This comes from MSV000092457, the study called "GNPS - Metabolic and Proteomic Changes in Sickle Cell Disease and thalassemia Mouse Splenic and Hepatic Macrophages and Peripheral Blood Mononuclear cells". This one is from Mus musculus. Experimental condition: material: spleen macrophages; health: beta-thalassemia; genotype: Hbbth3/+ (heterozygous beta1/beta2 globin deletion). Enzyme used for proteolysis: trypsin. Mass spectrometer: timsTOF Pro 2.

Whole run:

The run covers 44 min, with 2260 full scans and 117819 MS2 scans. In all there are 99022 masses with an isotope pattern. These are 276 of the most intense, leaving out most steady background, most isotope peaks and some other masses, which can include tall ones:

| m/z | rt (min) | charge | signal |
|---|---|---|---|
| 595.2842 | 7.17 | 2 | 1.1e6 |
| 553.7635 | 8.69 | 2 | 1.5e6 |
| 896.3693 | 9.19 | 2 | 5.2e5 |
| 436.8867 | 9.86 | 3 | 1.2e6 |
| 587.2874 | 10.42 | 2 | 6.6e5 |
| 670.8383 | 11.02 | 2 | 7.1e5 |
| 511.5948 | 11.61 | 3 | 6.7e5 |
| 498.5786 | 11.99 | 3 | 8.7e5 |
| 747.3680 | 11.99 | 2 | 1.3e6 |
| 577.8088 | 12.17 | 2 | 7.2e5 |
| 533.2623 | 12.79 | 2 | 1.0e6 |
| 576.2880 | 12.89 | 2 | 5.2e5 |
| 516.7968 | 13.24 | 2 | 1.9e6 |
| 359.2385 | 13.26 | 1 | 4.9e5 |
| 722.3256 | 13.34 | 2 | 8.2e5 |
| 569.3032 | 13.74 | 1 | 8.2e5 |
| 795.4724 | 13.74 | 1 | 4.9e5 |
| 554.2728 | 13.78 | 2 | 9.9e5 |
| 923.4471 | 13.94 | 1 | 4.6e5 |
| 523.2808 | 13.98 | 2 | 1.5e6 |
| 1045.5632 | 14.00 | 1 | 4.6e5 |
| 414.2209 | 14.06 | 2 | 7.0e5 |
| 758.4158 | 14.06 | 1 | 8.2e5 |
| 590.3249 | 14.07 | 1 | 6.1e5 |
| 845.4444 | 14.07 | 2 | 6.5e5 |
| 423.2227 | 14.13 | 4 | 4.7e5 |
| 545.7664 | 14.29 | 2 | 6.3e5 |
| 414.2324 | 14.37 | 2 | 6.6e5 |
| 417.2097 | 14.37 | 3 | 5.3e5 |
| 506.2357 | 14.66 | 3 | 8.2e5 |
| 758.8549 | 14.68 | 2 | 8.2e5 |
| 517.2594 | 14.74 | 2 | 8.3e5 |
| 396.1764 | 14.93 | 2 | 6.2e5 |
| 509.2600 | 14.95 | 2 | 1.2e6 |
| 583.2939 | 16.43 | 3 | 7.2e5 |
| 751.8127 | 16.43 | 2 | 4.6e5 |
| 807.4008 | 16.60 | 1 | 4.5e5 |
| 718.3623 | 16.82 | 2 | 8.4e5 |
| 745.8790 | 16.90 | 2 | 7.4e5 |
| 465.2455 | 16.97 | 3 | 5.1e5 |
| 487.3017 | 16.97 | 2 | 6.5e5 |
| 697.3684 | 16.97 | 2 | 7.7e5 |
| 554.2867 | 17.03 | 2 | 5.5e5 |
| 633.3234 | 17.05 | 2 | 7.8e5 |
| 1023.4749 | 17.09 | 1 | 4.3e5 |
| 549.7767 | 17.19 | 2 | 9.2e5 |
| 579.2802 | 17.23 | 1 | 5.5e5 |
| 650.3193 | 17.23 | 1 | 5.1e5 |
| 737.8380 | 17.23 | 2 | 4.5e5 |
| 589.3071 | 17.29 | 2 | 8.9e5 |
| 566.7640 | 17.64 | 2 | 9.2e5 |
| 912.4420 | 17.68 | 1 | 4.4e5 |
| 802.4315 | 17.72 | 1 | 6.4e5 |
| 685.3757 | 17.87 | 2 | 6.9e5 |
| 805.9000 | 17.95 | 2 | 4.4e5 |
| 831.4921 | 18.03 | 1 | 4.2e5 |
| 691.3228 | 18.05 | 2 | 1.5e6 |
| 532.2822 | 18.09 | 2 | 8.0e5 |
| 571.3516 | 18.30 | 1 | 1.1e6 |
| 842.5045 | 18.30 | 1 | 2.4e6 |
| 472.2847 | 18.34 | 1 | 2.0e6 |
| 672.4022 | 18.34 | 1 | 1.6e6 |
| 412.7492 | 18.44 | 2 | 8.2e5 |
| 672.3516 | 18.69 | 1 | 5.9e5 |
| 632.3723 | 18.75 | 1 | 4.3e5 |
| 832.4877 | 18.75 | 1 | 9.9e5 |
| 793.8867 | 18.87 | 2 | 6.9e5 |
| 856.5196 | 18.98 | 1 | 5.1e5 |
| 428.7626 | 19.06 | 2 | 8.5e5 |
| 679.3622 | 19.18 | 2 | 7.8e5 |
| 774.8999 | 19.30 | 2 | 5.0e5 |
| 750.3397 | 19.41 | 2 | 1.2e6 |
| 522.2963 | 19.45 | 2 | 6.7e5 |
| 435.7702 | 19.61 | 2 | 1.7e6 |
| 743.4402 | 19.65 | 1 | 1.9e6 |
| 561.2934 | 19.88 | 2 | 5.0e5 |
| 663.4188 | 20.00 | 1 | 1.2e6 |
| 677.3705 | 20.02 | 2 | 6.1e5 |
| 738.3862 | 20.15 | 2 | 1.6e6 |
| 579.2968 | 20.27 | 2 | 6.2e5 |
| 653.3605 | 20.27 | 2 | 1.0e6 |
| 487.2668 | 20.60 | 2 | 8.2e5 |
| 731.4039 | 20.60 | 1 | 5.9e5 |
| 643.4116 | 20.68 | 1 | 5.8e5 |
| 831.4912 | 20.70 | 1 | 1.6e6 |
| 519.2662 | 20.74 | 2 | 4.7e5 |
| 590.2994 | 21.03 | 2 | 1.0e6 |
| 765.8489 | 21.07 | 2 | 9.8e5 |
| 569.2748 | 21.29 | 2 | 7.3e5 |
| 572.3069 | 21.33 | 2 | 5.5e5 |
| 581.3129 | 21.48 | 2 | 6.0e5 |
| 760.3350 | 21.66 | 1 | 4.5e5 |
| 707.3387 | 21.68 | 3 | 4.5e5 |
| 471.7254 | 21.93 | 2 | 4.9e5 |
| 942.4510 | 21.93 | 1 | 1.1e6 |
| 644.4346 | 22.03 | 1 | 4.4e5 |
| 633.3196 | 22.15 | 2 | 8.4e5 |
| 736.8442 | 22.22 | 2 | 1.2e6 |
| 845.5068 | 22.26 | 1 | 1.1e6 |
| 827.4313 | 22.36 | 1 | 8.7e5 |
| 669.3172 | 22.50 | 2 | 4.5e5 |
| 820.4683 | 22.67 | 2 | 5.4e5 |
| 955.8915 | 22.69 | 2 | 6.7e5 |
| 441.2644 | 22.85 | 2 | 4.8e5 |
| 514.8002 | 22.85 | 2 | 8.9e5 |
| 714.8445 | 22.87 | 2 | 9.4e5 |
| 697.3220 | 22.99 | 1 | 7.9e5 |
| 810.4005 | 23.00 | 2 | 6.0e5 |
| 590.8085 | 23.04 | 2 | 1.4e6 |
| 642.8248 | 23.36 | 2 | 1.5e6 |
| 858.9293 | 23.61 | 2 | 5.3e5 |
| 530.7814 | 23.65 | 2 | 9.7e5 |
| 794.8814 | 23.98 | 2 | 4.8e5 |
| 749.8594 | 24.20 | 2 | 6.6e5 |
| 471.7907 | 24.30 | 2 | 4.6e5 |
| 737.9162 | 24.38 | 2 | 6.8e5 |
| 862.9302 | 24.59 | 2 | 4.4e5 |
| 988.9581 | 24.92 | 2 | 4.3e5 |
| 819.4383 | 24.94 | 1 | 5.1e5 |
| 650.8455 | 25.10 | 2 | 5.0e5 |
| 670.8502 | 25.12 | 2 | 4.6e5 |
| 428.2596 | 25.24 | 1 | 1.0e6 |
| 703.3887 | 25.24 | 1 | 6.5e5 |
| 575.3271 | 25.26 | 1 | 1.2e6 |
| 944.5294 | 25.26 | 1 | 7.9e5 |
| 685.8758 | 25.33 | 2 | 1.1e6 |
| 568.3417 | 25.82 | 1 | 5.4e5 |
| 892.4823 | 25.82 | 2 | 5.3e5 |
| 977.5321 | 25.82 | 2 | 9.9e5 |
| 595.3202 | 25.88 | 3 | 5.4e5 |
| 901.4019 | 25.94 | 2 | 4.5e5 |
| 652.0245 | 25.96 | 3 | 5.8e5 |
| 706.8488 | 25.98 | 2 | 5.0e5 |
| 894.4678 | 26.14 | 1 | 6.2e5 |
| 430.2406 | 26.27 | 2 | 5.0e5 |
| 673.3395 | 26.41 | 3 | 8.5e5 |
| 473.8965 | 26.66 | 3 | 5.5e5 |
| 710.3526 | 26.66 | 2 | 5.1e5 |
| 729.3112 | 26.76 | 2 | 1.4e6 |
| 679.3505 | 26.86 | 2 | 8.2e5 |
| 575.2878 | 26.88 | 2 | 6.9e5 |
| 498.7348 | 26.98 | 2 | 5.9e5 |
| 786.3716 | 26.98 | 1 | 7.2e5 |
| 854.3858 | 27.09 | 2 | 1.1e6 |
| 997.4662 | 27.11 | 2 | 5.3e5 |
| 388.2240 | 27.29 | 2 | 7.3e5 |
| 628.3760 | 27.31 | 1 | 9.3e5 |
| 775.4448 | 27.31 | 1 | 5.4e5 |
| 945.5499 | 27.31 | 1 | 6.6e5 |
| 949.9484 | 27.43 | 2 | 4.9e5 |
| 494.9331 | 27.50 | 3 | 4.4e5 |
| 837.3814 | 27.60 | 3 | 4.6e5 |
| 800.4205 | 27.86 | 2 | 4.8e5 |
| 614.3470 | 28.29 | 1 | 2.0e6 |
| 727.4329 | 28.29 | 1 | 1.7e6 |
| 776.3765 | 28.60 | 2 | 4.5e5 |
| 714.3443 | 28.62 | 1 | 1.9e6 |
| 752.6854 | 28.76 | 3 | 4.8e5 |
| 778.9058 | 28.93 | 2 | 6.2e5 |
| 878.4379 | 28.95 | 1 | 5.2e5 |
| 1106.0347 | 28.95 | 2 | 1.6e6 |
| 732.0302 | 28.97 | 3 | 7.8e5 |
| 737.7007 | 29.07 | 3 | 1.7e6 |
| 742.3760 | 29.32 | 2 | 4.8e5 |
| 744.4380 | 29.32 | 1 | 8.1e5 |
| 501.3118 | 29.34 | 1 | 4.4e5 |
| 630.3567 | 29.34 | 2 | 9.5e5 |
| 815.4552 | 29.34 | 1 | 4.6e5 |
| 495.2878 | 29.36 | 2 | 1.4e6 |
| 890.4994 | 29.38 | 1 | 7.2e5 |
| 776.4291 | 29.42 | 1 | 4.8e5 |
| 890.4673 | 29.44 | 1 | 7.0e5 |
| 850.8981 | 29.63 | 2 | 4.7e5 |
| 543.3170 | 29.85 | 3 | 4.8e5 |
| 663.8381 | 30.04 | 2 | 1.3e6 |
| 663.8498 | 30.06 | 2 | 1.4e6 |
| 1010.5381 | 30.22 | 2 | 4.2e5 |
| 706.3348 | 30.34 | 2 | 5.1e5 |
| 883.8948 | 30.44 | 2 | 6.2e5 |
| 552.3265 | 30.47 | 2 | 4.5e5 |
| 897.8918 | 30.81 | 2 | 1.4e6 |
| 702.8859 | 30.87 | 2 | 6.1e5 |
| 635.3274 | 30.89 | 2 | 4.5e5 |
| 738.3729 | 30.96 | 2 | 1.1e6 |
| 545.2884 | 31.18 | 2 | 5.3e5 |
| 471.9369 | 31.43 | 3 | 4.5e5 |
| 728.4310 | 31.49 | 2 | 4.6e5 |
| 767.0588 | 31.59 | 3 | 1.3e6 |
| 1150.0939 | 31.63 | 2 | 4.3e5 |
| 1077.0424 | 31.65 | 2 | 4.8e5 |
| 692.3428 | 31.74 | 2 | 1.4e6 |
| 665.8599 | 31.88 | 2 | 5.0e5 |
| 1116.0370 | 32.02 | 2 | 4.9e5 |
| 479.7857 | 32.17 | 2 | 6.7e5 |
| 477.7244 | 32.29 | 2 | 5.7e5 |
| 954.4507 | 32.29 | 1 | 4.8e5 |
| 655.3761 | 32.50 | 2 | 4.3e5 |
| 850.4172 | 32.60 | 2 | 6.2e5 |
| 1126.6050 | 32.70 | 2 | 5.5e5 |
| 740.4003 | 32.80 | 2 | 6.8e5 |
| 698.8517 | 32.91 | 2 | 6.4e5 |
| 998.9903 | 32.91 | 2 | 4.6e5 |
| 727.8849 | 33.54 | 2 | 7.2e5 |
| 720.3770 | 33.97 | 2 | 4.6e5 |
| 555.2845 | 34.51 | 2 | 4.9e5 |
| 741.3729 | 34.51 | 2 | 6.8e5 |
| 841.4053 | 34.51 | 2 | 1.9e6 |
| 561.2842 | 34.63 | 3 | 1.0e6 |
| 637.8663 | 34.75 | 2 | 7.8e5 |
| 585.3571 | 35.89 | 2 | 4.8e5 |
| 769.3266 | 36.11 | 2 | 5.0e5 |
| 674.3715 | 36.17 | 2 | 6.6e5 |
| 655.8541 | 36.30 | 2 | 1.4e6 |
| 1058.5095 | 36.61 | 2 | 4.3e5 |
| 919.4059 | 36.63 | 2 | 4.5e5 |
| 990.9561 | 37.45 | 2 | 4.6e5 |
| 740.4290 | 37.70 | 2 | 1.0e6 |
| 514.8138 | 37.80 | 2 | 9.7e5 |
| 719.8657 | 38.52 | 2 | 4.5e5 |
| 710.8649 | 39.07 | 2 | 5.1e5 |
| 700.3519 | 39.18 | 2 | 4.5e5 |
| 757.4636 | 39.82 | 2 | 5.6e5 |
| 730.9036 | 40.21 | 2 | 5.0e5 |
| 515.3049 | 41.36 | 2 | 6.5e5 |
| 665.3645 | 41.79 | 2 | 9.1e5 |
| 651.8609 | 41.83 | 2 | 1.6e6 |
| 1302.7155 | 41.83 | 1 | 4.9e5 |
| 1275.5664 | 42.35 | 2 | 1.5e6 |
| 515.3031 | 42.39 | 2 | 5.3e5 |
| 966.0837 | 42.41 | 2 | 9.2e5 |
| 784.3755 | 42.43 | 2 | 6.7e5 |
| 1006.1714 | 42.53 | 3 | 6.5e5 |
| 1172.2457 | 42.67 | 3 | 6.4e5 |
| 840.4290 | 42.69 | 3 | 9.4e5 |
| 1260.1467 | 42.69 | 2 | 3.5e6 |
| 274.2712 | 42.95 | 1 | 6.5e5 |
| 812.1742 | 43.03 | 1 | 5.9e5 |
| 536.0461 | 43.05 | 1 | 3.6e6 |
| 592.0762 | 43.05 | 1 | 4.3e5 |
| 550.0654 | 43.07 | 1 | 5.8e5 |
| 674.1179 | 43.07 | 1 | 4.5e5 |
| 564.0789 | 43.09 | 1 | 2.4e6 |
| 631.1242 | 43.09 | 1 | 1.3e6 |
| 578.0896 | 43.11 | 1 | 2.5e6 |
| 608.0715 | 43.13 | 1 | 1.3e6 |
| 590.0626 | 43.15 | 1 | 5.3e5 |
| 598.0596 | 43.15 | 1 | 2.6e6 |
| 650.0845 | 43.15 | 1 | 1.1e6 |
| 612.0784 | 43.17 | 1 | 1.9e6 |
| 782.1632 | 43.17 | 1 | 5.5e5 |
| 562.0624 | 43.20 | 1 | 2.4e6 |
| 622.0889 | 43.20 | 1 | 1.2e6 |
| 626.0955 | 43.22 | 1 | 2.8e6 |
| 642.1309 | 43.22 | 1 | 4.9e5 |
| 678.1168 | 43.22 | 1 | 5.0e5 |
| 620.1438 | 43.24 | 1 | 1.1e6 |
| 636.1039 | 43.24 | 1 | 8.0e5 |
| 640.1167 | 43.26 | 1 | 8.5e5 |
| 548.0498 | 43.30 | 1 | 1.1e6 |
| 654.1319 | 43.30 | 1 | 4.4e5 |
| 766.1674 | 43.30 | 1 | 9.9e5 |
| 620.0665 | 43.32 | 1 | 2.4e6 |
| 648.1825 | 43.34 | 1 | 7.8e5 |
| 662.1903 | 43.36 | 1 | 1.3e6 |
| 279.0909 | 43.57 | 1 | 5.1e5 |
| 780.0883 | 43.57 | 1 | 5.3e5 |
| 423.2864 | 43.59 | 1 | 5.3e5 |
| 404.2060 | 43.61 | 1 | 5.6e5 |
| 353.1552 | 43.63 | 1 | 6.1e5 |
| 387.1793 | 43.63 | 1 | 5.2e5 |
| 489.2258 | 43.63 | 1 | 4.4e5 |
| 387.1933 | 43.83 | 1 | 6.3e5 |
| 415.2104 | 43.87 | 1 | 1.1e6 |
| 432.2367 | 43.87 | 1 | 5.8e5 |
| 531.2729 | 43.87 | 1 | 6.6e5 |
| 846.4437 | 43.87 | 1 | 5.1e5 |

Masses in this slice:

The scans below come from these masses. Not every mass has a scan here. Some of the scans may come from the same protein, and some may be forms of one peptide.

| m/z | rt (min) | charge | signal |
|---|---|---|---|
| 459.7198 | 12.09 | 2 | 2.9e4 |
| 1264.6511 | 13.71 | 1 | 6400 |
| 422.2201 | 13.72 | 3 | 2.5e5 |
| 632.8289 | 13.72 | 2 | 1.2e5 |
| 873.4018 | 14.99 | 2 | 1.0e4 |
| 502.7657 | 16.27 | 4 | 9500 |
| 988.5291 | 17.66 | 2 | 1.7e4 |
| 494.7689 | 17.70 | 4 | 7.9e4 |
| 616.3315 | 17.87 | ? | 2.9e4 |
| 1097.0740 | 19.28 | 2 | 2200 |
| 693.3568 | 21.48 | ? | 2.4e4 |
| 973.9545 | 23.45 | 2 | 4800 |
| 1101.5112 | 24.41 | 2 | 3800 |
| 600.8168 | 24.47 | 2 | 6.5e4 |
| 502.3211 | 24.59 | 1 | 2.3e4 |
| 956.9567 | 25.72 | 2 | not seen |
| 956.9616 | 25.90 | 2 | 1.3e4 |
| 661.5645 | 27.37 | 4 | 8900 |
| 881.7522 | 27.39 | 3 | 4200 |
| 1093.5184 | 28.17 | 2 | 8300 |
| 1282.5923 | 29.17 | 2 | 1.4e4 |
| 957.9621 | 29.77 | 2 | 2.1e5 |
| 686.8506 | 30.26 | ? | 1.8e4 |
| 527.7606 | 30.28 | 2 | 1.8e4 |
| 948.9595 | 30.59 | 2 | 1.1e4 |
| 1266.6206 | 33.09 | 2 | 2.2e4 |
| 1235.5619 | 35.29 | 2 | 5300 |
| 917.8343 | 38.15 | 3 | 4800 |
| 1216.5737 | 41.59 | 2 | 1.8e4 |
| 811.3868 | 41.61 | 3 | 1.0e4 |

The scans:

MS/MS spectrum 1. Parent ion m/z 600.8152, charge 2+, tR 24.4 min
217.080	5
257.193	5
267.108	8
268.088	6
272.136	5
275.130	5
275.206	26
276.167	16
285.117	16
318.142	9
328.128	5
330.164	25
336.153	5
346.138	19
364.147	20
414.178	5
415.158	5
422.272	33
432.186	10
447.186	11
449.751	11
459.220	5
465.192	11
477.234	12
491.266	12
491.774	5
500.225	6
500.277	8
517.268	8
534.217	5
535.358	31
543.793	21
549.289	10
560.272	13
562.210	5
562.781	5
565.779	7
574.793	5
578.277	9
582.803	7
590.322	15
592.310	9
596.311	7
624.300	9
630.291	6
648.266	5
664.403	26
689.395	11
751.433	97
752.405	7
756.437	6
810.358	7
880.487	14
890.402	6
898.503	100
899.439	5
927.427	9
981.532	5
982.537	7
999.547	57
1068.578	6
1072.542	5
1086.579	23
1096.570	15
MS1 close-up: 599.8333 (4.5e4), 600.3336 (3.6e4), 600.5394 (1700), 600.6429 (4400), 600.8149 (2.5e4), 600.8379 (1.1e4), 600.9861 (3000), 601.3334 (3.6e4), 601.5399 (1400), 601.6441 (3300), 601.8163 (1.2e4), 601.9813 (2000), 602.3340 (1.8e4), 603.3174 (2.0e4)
Shortlist:
- NSTFSELFKK - confident, 99%
Identified fragments: internal SE at 217.080 | a3+ at 275.130 | y2+ at 275.206 | internal FK at 276.167 | b3-H2O+ at 285.117 | internal STF-H2O at 318.142 | internal SEL at 330.164 | internal STF at 336.153 | internal FSE-H2O at 346.138 | internal FSE at 364.147 | y3+ at 422.272 | b4-H2O+ at 432.186 | y7++ at 449.751 | internal FSEL at 477.234 | y8-H2O++ at 491.266 | y8++ at 500.277 | y4+ at 535.358 | y9++ at 543.793 | prec-NH3++ at 592.310 | b6-H2O+ at 648.266 | y5+ at 664.403 | y6+ at 751.433 | y7-H2O+ at 880.487 | y7+ at 898.503 | y8-H2O+ at 981.532 | y8+ at 999.547 | y9-H2O+ at 1068.578 | y9+ at 1086.579

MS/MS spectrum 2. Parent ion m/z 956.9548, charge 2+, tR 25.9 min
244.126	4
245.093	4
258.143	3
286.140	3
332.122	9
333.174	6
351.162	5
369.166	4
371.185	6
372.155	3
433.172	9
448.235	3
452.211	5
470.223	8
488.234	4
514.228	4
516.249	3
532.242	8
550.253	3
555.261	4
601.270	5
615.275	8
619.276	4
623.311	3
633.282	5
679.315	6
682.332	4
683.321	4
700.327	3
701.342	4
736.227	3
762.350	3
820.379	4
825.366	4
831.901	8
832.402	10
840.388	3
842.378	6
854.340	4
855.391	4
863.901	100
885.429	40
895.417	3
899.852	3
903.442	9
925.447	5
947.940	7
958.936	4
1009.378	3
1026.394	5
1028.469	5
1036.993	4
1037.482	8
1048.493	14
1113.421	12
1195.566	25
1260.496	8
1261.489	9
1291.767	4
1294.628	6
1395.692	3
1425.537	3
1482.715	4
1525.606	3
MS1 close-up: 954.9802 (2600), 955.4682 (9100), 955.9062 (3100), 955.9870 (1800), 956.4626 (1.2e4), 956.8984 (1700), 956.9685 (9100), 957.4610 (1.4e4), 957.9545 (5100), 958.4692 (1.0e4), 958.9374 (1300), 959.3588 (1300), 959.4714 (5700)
Shortlist:
- SVPM[Oxidation]STVFYPSD[Dehydrated]GVATEK - likely, 65%
- SVPM[Oxidation]STVFYPSDGVAT[Dehydrated]EK - unlikely, 5%
- SVPM[Oxidation]STVFYPSDGVATE[Dehydrated]K - unlikely, 5%
The peaks do not settle the modification site.
Identified fragments, assuming the first: internal PM[Oxidation] at 245.093 | y2-H2O+ at 258.143 | internal PM[Oxidation]ST at 433.172 | y4+ at 448.235 | internal PM[Oxidation]STV at 532.242 | b6-H2O+ at 601.270 | b6+ at 619.276 | internal PM[Oxidation]STVF at 679.315 | b7-H2O+ at 700.327 | y7+ at 701.342 | y16-CH4SO++ at 831.901 | y16-CH4SO++ isotope at 832.402 | y16-NH3++ at 855.391 | y16++ at 863.901 | y9+ at 885.429 | prec-H2O++ at 947.940 | b9+ at 1028.469 | y10+ at 1048.493 | y11+ at 1195.566 | y12+ at 1294.628 | y13+ at 1395.692 | y14+ at 1482.715

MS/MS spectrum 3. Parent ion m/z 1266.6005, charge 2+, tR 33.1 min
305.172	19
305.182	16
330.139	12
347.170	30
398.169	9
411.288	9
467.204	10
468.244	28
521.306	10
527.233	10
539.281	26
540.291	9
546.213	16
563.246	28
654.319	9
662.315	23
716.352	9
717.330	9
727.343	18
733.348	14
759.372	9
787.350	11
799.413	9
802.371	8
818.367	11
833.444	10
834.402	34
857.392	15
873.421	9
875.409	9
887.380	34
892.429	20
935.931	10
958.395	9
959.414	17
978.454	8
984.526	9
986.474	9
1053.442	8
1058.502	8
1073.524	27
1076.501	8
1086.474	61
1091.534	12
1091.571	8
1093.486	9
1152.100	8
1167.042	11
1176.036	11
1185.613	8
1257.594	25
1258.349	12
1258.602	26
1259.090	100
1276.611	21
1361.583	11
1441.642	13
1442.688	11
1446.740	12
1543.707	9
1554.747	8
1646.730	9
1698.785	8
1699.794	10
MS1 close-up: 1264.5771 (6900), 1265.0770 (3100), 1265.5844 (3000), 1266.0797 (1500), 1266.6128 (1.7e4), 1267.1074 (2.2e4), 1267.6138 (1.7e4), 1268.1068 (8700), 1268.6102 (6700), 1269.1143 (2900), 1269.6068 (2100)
Shortlist:
- QAFTDVATGSLGQGLGAAC[Carbamidomethyl]GMAYTGK - confident, 99%
Identified fragments: y3+ at 305.182 | b3-NH3+ at 330.139 | b3+ at 347.170 | y4+ at 468.244 | y5+ at 539.281 | b5-NH3+ at 546.213 | b5+ at 563.246 | b6+ at 662.315 | y7+ at 727.343 | b7+ at 733.348 | b8+ at 834.402 | b9-H2O+ at 873.421 | y8+ at 887.380 | y20++ at 935.931 | y9+ at 958.395 | b10+ at 978.454 | b11-H2O+ at 1073.524 | y11+ at 1086.474 | b11+ at 1091.534 | y24++ at 1167.042 | prec-H2O++ at 1257.594 | b13-H2O+ at 1258.602 | b13+ at 1276.611 | y15+ at 1441.642 | b15+ at 1446.740 | y16+ at 1554.747 | y18+ at 1698.785 | y18+ isotope at 1699.794

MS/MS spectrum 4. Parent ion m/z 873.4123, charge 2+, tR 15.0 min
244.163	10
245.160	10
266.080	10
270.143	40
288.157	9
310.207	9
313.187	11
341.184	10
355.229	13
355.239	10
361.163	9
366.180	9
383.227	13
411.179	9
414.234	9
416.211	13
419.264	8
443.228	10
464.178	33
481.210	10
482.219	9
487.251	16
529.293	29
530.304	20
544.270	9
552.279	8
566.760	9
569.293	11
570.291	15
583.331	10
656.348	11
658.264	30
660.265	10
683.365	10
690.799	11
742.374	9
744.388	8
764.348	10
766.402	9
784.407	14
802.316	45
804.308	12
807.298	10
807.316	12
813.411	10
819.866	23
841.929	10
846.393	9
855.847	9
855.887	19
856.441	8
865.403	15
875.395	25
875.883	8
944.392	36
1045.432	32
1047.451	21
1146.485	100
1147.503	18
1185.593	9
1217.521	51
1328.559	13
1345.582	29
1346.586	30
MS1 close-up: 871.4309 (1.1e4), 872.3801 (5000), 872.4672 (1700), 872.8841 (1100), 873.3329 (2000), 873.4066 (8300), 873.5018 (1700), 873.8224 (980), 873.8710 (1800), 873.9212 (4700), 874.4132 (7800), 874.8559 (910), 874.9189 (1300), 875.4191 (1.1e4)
Shortlist:
- ISSIQATTAAGSGHPTSC[Carbamidomethyl] - confident, 99%
Identified fragments: y2+ at 266.080 | b3-H2O+ at 270.143 | b3+ at 288.157 | internal IQA at 313.187 | b4-H2O+ at 383.227 | internal IQAT at 414.234 | internal SSIQ at 416.211 | y4+ at 464.178 | b5+ at 529.293 | y6+ at 658.264 | b7-H2O+ at 683.365 | y16-H2O++ at 764.348 | b8-H2O+ at 784.407 | y8+ at 802.316 | b9-NH3+ at 856.441 | y10+ at 944.392 | y11+ at 1045.432 | y12+ at 1146.485 | y13+ at 1217.521 | y14-NH3+ at 1328.559 | y14+ at 1345.582 | y14+ isotope at 1346.586

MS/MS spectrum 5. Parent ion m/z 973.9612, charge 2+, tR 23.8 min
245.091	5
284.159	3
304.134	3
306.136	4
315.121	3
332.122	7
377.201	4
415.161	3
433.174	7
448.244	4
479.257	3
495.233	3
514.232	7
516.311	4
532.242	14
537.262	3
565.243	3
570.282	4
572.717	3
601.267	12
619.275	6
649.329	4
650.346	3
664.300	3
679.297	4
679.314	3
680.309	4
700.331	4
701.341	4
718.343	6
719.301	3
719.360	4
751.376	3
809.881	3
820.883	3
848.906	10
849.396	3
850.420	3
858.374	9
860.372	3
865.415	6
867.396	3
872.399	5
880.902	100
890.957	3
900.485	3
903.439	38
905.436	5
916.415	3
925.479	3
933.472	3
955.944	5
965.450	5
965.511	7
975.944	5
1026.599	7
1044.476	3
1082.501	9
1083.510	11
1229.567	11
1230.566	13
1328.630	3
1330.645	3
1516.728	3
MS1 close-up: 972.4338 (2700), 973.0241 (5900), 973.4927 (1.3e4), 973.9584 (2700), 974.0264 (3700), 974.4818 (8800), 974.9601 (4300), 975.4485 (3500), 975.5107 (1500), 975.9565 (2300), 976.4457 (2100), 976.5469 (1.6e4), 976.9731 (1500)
Shortlist: no peptide assigned

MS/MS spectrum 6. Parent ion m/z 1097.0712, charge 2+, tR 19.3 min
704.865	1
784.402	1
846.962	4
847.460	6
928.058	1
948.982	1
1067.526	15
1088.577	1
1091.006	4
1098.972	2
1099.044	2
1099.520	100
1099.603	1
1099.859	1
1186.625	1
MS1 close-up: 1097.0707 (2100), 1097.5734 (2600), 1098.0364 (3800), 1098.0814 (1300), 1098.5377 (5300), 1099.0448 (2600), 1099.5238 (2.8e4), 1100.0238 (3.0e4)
Shortlist:
- LGQSDPAPLQHQVDIYQKR - possible, 60%
Identified fragments: y14++ at 846.962 | y14++ isotope at 847.460 | prec-NH3++ at 1088.577 | y9+ at 1186.625

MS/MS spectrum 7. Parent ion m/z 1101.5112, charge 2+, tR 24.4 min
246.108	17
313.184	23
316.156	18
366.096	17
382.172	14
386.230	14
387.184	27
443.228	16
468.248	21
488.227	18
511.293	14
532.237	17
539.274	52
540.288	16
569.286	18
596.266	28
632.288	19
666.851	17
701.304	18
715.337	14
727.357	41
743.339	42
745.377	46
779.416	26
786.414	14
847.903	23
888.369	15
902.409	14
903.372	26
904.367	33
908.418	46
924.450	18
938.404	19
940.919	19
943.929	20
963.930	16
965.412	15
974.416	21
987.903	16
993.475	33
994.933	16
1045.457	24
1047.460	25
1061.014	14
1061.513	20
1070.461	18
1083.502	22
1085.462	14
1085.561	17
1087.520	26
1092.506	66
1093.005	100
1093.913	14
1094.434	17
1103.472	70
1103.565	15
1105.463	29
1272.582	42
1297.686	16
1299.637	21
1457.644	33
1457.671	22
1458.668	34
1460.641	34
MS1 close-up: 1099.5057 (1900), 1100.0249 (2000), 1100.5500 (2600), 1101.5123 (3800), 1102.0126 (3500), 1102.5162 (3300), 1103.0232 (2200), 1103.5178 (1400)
Shortlist:
- TDVATGSLGQGLGAAC[Carbamidomethyl]GM[Oxidation]AYTGK - confident, 99%
Identified fragments: internal TGS at 246.108 | internal LGAA at 313.184 | b3+ at 316.156 | b4+ at 387.184 | y4+ at 468.248 | b5+ at 488.227 | y5+ at 539.274 | b7+ at 632.288 | b8-H2O+ at 727.357 | y7+ at 743.339 | b8+ at 745.377 | y8+ at 903.372 | y19++ at 908.418 | y20++ at 943.929 | y9+ at 974.416 | y21++ at 993.475 | y10+ at 1045.457 | prec-H2O++ at 1092.506 | prec-NH3++ at 1093.005 | y13+ at 1272.582 | b15+ at 1299.637 | y15+ at 1457.644

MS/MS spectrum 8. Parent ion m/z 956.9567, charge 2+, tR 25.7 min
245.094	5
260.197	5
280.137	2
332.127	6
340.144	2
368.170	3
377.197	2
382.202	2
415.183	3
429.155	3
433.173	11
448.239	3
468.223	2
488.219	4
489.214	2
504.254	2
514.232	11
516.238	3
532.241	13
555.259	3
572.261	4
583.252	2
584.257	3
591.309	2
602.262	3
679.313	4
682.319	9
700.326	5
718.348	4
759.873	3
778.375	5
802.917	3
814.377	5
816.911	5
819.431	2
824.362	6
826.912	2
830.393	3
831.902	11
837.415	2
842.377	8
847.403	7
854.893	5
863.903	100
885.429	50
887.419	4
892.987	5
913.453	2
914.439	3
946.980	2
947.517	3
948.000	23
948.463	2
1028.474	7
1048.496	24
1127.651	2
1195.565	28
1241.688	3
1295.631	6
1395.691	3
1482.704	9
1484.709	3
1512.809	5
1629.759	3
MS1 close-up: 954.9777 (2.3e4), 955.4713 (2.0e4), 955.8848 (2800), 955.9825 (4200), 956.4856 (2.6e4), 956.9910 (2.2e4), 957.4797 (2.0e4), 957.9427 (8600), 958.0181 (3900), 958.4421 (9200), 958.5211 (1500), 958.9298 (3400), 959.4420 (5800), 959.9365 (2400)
Shortlist:
- SVPM[Oxidation]STVFYPSD[Dehydrated]GVATEK - possible, 55%
- SVPM[Oxidation]STVFYPS[Dehydrated]DGVATEK - unlikely, 30%
The peaks do not settle the modification site.
Identified fragments, assuming the first: internal PM[Oxidation] at 245.094 | internal PM[Oxidation]S at 332.127 | y3+ at 377.197 | internal PM[Oxidation]ST at 433.173 | y4+ at 448.239 | y10-NH3++ at 516.238 | internal PM[Oxidation]STV at 532.241 | internal PM[Oxidation]STVF at 679.313 | b7-H2O+ at 700.326 | b7+ at 718.348 | y16-CH4SO++ at 831.902 | b8-H2O+ at 847.403 | y16-H2O++ at 854.893 | y16++ at 863.903 | y9+ at 885.429 | y17++ at 913.453 | b9+ at 1028.474 | y10+ at 1048.496 | y11+ at 1195.565 | y13+ at 1395.691 | y14+ at 1482.704 | y15+ at 1629.759

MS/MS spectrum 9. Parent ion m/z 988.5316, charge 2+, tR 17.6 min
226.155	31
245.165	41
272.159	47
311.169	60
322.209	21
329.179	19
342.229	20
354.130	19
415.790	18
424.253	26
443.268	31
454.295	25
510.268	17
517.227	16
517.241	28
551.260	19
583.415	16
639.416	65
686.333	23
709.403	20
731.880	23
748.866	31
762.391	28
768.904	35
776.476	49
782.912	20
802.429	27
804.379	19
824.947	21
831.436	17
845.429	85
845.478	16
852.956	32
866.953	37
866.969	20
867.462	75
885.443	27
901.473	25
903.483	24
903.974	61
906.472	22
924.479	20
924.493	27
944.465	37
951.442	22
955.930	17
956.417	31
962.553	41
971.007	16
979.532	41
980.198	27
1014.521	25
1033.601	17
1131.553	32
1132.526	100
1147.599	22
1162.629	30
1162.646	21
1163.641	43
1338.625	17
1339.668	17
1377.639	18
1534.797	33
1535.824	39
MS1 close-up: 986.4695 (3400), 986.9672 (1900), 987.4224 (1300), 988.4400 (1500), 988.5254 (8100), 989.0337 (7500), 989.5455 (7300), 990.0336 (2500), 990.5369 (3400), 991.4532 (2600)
Shortlist:
- GITGIEDKEAWHGKPLPK - confident, 99%
Identified fragments: y2-H2O+ at 226.155 | b3+ at 272.159 | b4-H2O+ at 311.169 | b4+ at 329.179 | b5-H2O+ at 424.253 | y4+ at 454.295 | y6+ at 639.416 | b7+ at 686.333 | y7+ at 776.476 | y15++ at 852.956 | b16++ at 866.953 | b16++ isotope at 867.462 | y16++ at 903.483 | b17-H2O++ at 906.472 | y8+ at 962.553 | prec-H2O++ at 979.532 | y9+ at 1033.601 | y10+ at 1162.629 | b13-NH3+ at 1377.639 | y13+ at 1534.797

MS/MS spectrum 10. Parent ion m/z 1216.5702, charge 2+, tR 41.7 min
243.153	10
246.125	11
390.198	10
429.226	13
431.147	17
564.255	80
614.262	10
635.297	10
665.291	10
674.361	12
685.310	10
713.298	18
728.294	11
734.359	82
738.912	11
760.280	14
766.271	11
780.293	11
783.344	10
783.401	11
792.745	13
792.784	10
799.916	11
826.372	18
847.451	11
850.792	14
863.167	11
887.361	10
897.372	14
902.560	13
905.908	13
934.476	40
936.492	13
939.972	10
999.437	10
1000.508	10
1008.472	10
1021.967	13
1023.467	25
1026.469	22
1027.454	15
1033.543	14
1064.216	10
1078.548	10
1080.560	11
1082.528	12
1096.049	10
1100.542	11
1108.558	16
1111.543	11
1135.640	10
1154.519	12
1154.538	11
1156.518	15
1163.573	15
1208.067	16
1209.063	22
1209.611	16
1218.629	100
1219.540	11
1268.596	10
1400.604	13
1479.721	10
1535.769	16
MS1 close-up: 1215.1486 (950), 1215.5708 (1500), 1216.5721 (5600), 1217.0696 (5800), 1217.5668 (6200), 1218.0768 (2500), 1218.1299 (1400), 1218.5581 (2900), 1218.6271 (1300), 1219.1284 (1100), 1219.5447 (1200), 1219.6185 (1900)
Shortlist:
- FIEC[Carbamidomethyl]YIAEQNMVSIAVGC[Carbamidomethyl]ATR - confident, 99%
Identified fragments: b2-H2O+ at 243.153 | b3+ at 390.198 | y5+ at 564.255 | b5+ at 713.298 | y7+ at 734.359 | b6+ at 826.372 | y8+ at 847.451 | y9+ at 934.476 | y18++ at 1021.967 | b8+ at 1026.469 | y10+ at 1033.543 | b9+ at 1154.519 | prec-NH3++ at 1208.067

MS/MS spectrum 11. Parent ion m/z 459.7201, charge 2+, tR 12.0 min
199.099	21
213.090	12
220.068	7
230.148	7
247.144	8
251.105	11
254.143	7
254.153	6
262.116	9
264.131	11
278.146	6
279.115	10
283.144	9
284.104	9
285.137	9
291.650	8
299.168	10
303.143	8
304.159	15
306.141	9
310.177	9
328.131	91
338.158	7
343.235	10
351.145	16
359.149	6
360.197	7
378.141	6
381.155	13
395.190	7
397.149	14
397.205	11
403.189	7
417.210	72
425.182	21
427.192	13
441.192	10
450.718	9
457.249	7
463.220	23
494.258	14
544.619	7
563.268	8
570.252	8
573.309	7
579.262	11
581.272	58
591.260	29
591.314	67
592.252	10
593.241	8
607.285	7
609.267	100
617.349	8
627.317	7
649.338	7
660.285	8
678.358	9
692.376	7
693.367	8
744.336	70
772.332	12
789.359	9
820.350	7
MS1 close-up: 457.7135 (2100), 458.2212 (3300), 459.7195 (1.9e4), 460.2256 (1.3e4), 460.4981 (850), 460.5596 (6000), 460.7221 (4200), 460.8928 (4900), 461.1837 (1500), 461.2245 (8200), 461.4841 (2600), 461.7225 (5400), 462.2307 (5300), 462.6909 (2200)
Shortlist:
- M[Oxidation]PT[Dehydrated]PPSYK - probable, 85%
Identified fragments: b3-CH4SO+ at 264.131 | y2+ at 310.177 | b3+ at 328.131 | y3+ at 397.205 | b4+ at 425.182 | prec-H2O++ at 450.718 | y4+ at 494.258 | y5-H2O+ at 573.309 | a6+ at 581.272 | b6-H2O+ at 591.260 | y5+ at 591.314 | b6+ at 609.267 | a7+ at 744.336 | b7+ at 772.332

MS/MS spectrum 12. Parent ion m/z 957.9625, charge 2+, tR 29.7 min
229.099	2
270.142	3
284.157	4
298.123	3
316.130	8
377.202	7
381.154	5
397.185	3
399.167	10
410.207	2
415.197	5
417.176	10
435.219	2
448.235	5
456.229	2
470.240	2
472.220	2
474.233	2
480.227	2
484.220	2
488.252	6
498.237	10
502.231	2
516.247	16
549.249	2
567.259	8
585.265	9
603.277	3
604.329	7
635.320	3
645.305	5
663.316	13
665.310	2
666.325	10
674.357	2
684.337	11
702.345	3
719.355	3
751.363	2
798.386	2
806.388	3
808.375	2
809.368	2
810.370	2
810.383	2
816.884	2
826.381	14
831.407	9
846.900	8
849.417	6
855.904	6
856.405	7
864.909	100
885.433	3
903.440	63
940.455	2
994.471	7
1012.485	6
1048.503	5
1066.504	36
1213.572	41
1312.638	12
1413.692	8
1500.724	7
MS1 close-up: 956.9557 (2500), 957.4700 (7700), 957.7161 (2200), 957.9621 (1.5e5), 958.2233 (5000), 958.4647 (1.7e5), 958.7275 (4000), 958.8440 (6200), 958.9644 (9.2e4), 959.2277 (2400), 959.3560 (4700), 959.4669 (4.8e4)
Shortlist:
- SVPMSTVFYPSDGVATEK - confident, 99%
Identified fragments: internal PM at 229.099 | b3+ at 284.157 | internal PMS-H2O at 298.123 | internal PMS at 316.130 | y3+ at 377.202 | b4-H2O+ at 397.185 | internal VFY at 410.207 | b4+ at 415.197 | internal PMST at 417.176 | y4+ at 448.235 | b5-H2O+ at 484.220 | b5+ at 502.231 | internal PMSTV at 516.247 | b6-H2O+ at 585.265 | b6+ at 603.277 | y6+ at 604.329 | internal PMSTVF at 663.316 | a7+ at 674.357 | b7-H2O+ at 684.337 | b7+ at 702.345 | y7+ at 719.355 | y8+ at 806.388 | b8-H2O+ at 831.407 | b8+ at 849.417 | y16-H2O++ at 855.904 | y16-NH3++ at 856.405 | y16++ at 864.909 | y9-H2O+ at 885.433 | y9+ at 903.440 | b9-H2O+ at 994.471 | b9+ at 1012.485 | y10-H2O+ at 1048.503 | y10+ at 1066.504 | y11+ at 1213.572 | y12+ at 1312.638 | y13+ at 1413.692 | y14+ at 1500.724

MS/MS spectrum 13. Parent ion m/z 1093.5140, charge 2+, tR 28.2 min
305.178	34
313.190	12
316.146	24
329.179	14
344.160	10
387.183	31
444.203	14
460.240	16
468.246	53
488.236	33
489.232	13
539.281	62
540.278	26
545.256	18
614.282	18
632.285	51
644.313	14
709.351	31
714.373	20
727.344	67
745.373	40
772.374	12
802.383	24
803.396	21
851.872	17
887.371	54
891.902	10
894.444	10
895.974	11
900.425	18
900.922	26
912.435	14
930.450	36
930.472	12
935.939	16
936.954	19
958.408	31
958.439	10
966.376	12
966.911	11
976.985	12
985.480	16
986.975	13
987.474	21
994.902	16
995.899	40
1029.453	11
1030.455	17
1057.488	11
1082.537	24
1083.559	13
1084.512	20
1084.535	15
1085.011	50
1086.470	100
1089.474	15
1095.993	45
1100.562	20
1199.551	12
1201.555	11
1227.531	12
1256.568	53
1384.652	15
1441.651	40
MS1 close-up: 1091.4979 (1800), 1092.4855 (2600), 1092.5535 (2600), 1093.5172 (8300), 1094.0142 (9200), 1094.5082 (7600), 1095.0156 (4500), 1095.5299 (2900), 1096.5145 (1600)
Relative to scan 7, the neutral mass is about 15.99 Da lighter. Shared peaks include scan 7's b4+, b5+, b7+, b8+, y4+ and y5+. Shifted by that mass: scan 7's y7+ to 727.344, y8+ to 887.371, y9+ to 958.408, y10+ to 1029.453, y13+ to 1256.568.
Shortlist:
- TDVATGSLGQGLGAAC[Carbamidomethyl]GMAYTGK - confident, 99%
Identified fragments: y3+ at 305.178 | b3+ at 316.146 | internal VATG at 329.179 | b4+ at 387.183 | a5+ at 460.240 | y4+ at 468.246 | b5+ at 488.236 | y5+ at 539.281 | b6+ at 545.256 | b7-H2O+ at 614.282 | b7+ at 632.285 | y7+ at 727.344 | b8+ at 745.373 | b9+ at 802.383 | y8+ at 887.371 | y19-NH3++ at 891.902 | y19++ at 900.425 | y19++ isotope at 900.922 | b10-H2O+ at 912.435 | b10+ at 930.450 | y20++ at 935.939 | y9+ at 958.408 | y21++ at 985.480 | b11+ at 987.474 | y10+ at 1029.453 | b12-H2O+ at 1082.537 | prec-H2O++ at 1084.512 | prec-NH3++ at 1085.011 | y11+ at 1086.470 | b12+ at 1100.562 | y12+ at 1199.551 | y13+ at 1256.568 | y14+ at 1384.652 | y15+ at 1441.651

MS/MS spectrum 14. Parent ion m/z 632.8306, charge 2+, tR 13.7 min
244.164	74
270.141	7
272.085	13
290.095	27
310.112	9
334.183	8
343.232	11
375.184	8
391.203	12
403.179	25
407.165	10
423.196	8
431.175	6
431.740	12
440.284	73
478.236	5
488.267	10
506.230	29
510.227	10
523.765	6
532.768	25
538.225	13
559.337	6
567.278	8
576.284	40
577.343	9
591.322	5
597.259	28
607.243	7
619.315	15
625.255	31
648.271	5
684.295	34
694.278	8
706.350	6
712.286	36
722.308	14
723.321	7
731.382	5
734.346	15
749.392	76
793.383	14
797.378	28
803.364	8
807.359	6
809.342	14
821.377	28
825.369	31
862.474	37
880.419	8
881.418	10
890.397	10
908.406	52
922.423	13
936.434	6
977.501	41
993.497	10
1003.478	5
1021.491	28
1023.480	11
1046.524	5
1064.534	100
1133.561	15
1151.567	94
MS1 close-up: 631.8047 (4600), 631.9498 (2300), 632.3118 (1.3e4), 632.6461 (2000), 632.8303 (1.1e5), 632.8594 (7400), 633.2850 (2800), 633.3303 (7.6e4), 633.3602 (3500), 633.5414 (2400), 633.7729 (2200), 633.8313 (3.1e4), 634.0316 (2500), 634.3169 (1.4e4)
Shortlist:
- ISSDLDGHPVPK - confident, 99%
Identified fragments: y2+ at 244.164 | b3-H2O+ at 270.141 | internal SSD-H2O at 272.085 | internal SSD at 290.095 | internal DGH at 310.112 | internal HPV at 334.183 | y3+ at 343.232 | a4+ at 375.184 | b4+ at 403.179 | internal DGHP at 407.165 | internal LDGH at 423.196 | internal SDLD at 431.175 | y8++ at 431.740 | y4+ at 440.284 | y10-H2O++ at 523.765 | y10++ at 532.768 | y11-H2O++ at 567.278 | y11++ at 576.284 | y5+ at 577.343 | y7-H2O+ at 731.382 | y7+ at 749.392 | a8+ at 797.378 | b8-H2O+ at 807.359 | b8+ at 825.369 | y8+ at 862.474 | b9+ at 922.423 | y9+ at 977.501 | a10+ at 993.497 | b10-H2O+ at 1003.478 | b10+ at 1021.491 | y10-H2O+ at 1046.524 | y10+ at 1064.534 | y11-H2O+ at 1133.561 | y11+ at 1151.567

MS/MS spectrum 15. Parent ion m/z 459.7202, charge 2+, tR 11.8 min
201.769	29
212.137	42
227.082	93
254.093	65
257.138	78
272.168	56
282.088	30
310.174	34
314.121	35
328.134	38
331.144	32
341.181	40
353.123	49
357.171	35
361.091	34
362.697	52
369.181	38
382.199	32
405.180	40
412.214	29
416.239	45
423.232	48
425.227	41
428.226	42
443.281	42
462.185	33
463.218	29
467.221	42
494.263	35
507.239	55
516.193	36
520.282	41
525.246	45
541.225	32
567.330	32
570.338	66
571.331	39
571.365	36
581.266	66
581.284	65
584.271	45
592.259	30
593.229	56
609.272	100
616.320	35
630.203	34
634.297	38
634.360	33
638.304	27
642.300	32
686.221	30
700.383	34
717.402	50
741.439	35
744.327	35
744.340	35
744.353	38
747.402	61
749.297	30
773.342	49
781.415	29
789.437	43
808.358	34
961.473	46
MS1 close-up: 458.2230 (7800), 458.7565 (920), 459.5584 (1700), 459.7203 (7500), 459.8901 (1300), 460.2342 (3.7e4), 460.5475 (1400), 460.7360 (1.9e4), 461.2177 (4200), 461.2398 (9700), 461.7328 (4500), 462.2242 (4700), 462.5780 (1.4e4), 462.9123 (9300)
The same neutral mass and time as scan 11, whose b3+, b6+, y2+ and y4+ recur. So this is probably the same peptide, although on its own this scan gives no match.
Shortlist: unknown

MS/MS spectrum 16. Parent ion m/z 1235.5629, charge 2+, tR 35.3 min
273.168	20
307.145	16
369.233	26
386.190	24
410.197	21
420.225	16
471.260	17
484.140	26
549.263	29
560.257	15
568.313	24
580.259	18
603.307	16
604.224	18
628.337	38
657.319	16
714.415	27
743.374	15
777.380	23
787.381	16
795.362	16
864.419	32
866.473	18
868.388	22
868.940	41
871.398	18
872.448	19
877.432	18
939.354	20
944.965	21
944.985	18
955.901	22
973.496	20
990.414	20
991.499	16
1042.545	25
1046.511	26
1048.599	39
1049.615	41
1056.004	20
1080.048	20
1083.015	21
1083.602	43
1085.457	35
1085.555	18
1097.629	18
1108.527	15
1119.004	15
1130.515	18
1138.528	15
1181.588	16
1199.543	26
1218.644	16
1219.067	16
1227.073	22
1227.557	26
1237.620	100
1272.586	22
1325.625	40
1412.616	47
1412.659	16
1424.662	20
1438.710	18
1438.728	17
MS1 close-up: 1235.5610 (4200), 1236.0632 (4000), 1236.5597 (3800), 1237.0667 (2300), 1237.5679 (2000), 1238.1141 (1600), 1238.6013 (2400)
Shortlist:
- C[Pyro-carbamidomethyl]EAFGWHTIIVDGHSVEELC[Carbamidomethyl]K - unlikely, 35%
Identified fragments: y2+ at 307.145 | y3+ at 420.225 | y4+ at 549.263 | y6+ at 777.380 | y7+ at 864.419 | y15++ at 868.940 | b9+ at 1085.457 | y11+ at 1272.586 | b12+ at 1412.616

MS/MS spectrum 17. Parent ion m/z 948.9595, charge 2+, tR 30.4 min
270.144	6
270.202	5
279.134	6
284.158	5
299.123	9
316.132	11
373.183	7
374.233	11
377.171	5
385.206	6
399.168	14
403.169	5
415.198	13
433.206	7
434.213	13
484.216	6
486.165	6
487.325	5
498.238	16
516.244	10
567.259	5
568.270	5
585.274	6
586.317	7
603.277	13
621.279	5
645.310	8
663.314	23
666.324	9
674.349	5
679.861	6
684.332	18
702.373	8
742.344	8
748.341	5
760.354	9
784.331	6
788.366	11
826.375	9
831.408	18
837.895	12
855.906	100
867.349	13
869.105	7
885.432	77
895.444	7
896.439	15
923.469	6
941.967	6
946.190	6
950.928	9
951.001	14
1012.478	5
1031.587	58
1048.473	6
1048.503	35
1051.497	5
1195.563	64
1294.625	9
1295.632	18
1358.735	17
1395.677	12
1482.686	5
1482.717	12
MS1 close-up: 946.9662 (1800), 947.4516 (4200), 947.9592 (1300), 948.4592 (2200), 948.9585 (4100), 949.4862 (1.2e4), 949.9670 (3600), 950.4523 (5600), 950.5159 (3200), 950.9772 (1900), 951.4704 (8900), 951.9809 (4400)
Relative to scan 12, the neutral mass is about 18.01 Da lighter. Shared peaks include that scan's b3+, b4+, b6+ and b9+. Moved by the same mass: scan 12's y6+ to 586.317, y8+ to 788.366, y9+ to 885.432, y10+ to 1048.503, y11+ to 1195.563.
Shortlist:
- SVPMSTVFYPSDGVAT[Dehydrated]EK - possible, 50%
- SVPMSTVFYPSDGVATE[Dehydrated]K - unlikely, 25%
The peaks do not settle the modification site.
Identified fragments, assuming the first: b3+ at 284.158 | internal PMS at 316.132 | b4+ at 415.198 | y9-H2O++ at 434.213 | b5-H2O+ at 484.216 | y10-NH3++ at 516.244 | b6-H2O+ at 585.274 | y6+ at 586.317 | b6+ at 603.277 | internal PMSTVF at 663.314 | b7-H2O+ at 684.332 | y8+ at 788.366 | b8-H2O+ at 831.408 | y16++ at 855.906 | y9+ at 885.432 | y17-H2O++ at 896.439 | b9+ at 1012.478 | y10+ at 1048.503 | y11+ at 1195.563 | y12+ at 1294.625 | y13+ at 1395.677 | y14+ at 1482.717

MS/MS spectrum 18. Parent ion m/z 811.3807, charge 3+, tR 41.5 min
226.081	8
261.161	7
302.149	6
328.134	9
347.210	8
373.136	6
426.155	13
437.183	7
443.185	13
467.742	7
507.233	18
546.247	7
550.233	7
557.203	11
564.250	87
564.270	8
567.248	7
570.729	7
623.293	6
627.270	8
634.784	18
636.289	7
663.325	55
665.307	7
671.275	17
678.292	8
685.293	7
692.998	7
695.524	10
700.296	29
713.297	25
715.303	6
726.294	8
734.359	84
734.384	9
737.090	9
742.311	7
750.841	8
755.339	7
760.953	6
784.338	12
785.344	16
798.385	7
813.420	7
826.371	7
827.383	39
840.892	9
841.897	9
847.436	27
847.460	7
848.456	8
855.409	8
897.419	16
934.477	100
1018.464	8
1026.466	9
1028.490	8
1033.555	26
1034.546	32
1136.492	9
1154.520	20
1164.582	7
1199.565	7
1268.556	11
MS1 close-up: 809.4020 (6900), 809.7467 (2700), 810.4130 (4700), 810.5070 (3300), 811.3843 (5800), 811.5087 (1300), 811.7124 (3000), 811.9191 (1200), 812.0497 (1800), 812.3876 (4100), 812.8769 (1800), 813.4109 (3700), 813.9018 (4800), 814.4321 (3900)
The same neutral mass as scan 10, in a different charge state and at about the same time. Recurring here: scan 10's b6+, b8+, b9+, y5+, y7+, y8+, y9+ and y10+.
Shortlist:
- FIEC[Carbamidomethyl]YIAEQNMVSIAVGC[Carbamidomethyl]ATR - confident, 99%
Identified fragments: b2+ at 261.161 | y3+ at 347.210 | internal C[Carbamidomethyl]YI at 437.183 | internal AEQN at 443.185 | y9++ at 467.742 | y4+ at 507.233 | y5-H2O+ at 546.247 | b4+ at 550.233 | y5+ at 564.250 | y6+ at 663.325 | b5+ at 713.297 | y7+ at 734.359 | a6+ at 798.385 | b6+ at 826.371 | y8+ at 847.436 | b7+ at 897.419 | y9+ at 934.477 | b8+ at 1026.466 | y10+ at 1033.555 | b9-H2O+ at 1136.492 | b9+ at 1154.520 | y11+ at 1164.582 | b10+ at 1268.556

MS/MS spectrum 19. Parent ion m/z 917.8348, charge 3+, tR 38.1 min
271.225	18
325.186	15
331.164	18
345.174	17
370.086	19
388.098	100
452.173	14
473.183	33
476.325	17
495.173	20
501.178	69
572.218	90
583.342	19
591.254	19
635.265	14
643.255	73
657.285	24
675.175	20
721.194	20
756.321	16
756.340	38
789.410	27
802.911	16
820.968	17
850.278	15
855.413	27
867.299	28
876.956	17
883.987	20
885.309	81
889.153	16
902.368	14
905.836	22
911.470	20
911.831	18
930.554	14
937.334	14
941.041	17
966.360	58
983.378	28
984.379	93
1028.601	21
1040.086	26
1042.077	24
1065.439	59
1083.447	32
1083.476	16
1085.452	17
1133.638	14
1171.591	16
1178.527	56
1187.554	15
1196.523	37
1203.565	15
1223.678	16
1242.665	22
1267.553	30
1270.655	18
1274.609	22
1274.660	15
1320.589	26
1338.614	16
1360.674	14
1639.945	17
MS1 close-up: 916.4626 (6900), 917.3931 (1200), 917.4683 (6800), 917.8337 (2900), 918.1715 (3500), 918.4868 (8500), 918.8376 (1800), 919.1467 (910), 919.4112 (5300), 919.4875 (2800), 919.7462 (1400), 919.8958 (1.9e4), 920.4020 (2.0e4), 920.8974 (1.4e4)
Shortlist:
- SKDDQVTVIGAGVTLHEALAAAESLKK - possible, 60%
Identified fragments: b3+ at 331.164 | b7-H2O+ at 756.340 | b16-NH3++ at 802.911 | b8-H2O+ at 855.413 | b18++ at 911.470 | prec-H2O+++ at 911.831 | y9+ at 930.554 | y21++ at 1040.086 | b12+ at 1171.591 | a13+ at 1242.665 | b13+ at 1270.655

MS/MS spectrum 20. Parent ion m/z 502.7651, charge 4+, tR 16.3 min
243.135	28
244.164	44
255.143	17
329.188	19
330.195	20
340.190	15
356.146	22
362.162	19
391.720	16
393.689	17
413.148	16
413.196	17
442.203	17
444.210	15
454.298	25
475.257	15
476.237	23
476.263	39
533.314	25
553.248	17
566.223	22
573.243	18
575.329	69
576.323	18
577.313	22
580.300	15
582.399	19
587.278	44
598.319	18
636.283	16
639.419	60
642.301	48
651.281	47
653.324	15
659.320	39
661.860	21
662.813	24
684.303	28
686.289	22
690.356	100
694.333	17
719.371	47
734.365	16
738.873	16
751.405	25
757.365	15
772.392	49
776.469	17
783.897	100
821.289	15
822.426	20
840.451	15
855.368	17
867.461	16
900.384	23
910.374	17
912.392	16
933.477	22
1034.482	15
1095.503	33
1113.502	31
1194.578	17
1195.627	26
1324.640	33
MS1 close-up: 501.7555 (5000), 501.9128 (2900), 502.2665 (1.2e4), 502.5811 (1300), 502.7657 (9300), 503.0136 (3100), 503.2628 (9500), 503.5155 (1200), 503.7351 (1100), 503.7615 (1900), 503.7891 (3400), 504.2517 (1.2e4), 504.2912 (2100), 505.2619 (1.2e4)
Against scan 9, the neutral mass is about 31.98 Da heavier. The peaks in common include scan 9's b4+, y4+, y6+ and y7+.
Shortlist:
- GITGIEDKEAW[Dioxidation]HGKPLPK - likely, 80%
Identified fragments: y2+ at 244.164 | b4+ at 329.188 | y4+ at 454.298 | y5+ at 582.399 | y6+ at 639.419 | y11++ at 661.860 | y12++ at 719.371 | y7+ at 776.469 | y13++ at 783.897 | y14++ at 840.451

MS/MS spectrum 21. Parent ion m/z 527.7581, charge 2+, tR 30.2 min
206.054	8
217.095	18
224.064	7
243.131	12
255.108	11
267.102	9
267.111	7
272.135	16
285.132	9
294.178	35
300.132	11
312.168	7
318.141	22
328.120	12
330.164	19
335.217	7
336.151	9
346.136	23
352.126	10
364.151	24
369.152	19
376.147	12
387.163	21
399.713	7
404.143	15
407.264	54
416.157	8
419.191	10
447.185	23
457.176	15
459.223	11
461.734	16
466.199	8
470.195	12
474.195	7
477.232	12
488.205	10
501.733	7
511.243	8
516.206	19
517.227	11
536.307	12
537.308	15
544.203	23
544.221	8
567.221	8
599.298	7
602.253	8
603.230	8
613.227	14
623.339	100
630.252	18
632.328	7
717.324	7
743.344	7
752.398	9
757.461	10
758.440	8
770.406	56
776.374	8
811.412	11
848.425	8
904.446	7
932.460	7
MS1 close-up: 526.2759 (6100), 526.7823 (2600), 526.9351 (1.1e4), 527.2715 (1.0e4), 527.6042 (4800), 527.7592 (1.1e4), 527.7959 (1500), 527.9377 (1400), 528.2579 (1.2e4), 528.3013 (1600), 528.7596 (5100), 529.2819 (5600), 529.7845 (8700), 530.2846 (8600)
Shortlist:
- NST[Dehydrated]FSELFK - possible, 60%
- NS[Dehydrated]TFSELFK - unlikely, 30%
The peaks do not settle the modification site.
Identified fragments, assuming the first: b3-H2O+ at 267.111 | y2+ at 294.178 | internal SEL at 330.164 | internal FSE-H2O at 346.136 | internal FSE at 364.151 | y3+ at 407.264 | internal T[Dehydrated]FSE at 447.185 | y8-H2O++ at 461.734 | internal FSEL at 477.232 | y4+ at 536.307 | y5+ at 623.339 | b6-H2O+ at 630.252 | y6-H2O+ at 752.398 | y6+ at 770.406

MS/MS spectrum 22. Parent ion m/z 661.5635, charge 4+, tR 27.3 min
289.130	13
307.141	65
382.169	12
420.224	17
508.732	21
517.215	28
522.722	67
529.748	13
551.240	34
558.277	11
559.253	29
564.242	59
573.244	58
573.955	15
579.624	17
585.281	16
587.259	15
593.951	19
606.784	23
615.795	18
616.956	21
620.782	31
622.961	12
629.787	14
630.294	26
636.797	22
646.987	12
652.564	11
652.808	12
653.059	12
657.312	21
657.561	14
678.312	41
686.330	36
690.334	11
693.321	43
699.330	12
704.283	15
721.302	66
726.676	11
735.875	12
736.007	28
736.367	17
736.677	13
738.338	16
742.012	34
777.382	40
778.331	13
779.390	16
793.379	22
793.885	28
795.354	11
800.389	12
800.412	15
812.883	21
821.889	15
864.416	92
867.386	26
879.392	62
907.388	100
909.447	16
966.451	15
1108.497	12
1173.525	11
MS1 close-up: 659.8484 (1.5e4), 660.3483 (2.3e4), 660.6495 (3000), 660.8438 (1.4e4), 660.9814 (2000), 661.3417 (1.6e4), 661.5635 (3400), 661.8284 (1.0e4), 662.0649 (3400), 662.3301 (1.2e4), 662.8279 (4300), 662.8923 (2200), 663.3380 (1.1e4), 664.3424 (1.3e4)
Shortlist:
- RC[Carbamidomethyl]EAFGWHTIIVDGHSVEELC[Carbamidomethyl]K - confident, 99%
Identified fragments: y2-H2O+ at 289.130 | y2+ at 307.141 | y3+ at 420.224 | b4+ at 517.215 | b8++ at 522.722 | y9++ at 529.748 | b9-H2O++ at 564.242 | b9++ at 573.244 | y15+++ at 579.624 | y10++ at 587.259 | b15+++ at 593.951 | b10-H2O++ at 620.782 | b16+++ at 622.961 | b10++ at 629.787 | y11++ at 636.797 | prec-NH3++++ at 657.312 | prec-NH3++++ isotope at 657.561 | y5+ at 678.312 | b11++ at 686.330 | b6-NH3+ at 704.283 | b6+ at 721.302 | b12++ at 735.875 | b19+++ at 742.012 | y6+ at 777.382 | b13++ at 793.379 | b13++ isotope at 793.885 | y14++ at 800.412 | b14-H2O++ at 812.883 | b14++ at 821.889 | y7+ at 864.416 | a7+ at 879.392 | b7+ at 907.388 | y10+ at 1173.525

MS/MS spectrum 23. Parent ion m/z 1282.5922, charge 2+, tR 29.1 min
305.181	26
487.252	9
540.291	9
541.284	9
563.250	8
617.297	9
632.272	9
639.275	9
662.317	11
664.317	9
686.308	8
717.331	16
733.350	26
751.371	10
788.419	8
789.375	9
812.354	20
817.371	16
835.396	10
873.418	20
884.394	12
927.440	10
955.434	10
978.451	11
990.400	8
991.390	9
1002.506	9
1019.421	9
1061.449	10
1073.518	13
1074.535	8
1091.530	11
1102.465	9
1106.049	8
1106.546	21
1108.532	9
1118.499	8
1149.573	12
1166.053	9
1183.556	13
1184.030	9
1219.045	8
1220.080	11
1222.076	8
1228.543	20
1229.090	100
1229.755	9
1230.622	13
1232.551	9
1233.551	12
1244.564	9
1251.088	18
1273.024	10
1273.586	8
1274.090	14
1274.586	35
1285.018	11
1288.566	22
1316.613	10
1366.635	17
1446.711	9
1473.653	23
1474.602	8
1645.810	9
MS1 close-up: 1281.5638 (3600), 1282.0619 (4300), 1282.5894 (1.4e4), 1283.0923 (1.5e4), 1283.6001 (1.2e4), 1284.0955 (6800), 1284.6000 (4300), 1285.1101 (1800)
Shortlist:
- QAFTDVATGSLGQGLGAAC[Carbamidomethyl]GM[Dioxidation]AYTGK - unlikely, 35%
Identified fragments: y3+ at 305.181 | b5+ at 563.250 | b6+ at 662.317 | b7+ at 733.350 | b8-NH3+ at 817.371 | b9-H2O+ at 873.418 | b10+ at 978.451 | y9+ at 990.400 | y10+ at 1061.449 | b11-H2O+ at 1073.518 | b11+ at 1091.530 | prec-H2O++ at 1273.586 | prec-NH3++ at 1274.090 | prec-NH3++ isotope at 1274.586 | y13+ at 1288.566 | b14-NH3+ at 1316.613 | b15+ at 1446.711 | y15+ at 1473.653 | b18+ at 1645.810

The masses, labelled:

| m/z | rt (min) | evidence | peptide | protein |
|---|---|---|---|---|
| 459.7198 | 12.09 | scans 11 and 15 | M[Oxidation]PT[Dehydrated]PPSYK | Tkt |
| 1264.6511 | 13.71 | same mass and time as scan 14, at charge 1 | ISSDLDGHPVPK | Tkt |
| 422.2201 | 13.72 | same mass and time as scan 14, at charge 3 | ISSDLDGHPVPK | Tkt |
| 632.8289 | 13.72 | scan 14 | ISSDLDGHPVPK | Tkt |
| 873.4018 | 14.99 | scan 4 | ISSIQATTAAGSGHPTSC[Carbamidomethyl] | Tkt |
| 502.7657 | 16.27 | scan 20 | GITGIEDKEAW[Dioxidation]HGKPLPK (uncertain) | Tkt, if the peptide is right |
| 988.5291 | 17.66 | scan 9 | GITGIEDKEAWHGKPLPK | Tkt |
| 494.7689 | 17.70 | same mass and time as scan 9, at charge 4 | GITGIEDKEAWHGKPLPK | Tkt |
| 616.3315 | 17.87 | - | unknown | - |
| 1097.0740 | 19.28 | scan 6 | LGQSDPAPLQHQVDIYQKR (uncertain) | Tkt, if the peptide is right |
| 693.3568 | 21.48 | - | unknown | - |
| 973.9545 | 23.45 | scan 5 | unknown | - |
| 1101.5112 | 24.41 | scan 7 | TDVATGSLGQGLGAAC[Carbamidomethyl]GM[Oxidation]AYTGK | Tkt |
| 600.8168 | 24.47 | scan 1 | NSTFSELFKK | Tkt |
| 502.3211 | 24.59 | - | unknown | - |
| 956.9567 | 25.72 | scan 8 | SVPM[Oxidation]STVFYPSD[Dehydrated]GVATEK (site uncertain) | Tkt |
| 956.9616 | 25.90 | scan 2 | SVPM[Oxidation]STVFYPSD[Dehydrated]GVATEK (uncertain) | Tkt, if the peptide is right |
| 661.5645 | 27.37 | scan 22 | RC[Carbamidomethyl]EAFGWHTIIVDGHSVEELC[Carbamidomethyl]K | Tkt |
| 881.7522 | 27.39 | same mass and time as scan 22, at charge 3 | RC[Carbamidomethyl]EAFGWHTIIVDGHSVEELC[Carbamidomethyl]K | Tkt |
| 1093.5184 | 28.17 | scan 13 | TDVATGSLGQGLGAAC[Carbamidomethyl]GMAYTGK | Tkt |
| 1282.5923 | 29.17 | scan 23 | QAFTDVATGSLGQGLGAAC[Carbamidomethyl]GM[Dioxidation]AYTGK (only a guess) | Tkt, if the peptide is right |
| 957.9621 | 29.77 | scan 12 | SVPMSTVFYPSDGVATEK | Tkt |
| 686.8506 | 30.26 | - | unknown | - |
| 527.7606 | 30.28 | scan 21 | NST[Dehydrated]FSELFK (site uncertain) | Tkt |
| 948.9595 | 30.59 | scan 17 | SVPMSTVFYPSDGVAT[Dehydrated]EK (uncertain) | Tkt, if the peptide is right |
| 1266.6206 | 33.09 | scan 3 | QAFTDVATGSLGQGLGAAC[Carbamidomethyl]GMAYTGK | Tkt |
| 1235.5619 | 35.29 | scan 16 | C[Pyro-carbamidomethyl]EAFGWHTIIVDGHSVEELC[Carbamidomethyl]K (only a guess) | Tkt, if the peptide is right |
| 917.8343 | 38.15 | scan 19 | SKDDQVTVIGAGVTLHEALAAAESLKK (uncertain) | Tkt, if the peptide is right |
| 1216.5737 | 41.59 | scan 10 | FIEC[Carbamidomethyl]YIAEQNMVSIAVGC[Carbamidomethyl]ATR | Tkt |
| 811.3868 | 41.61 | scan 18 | FIEC[Carbamidomethyl]YIAEQNMVSIAVGC[Carbamidomethyl]ATR | Tkt |

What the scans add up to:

- Scans 1, 3, 4, 7, 8, 9, 10, 11, 12, 13, 14, 18, 21 and 22: 11 peptides of Transketolase (Tkt, P40142). These scans cover residues 24-41, 103-140, 205-226, 247-264, 303-310, 344-353, 359-379 and 439-456 of its 623 residues. Scans 2, 6, 16, 17, 19, 20 and 23 may belong here too.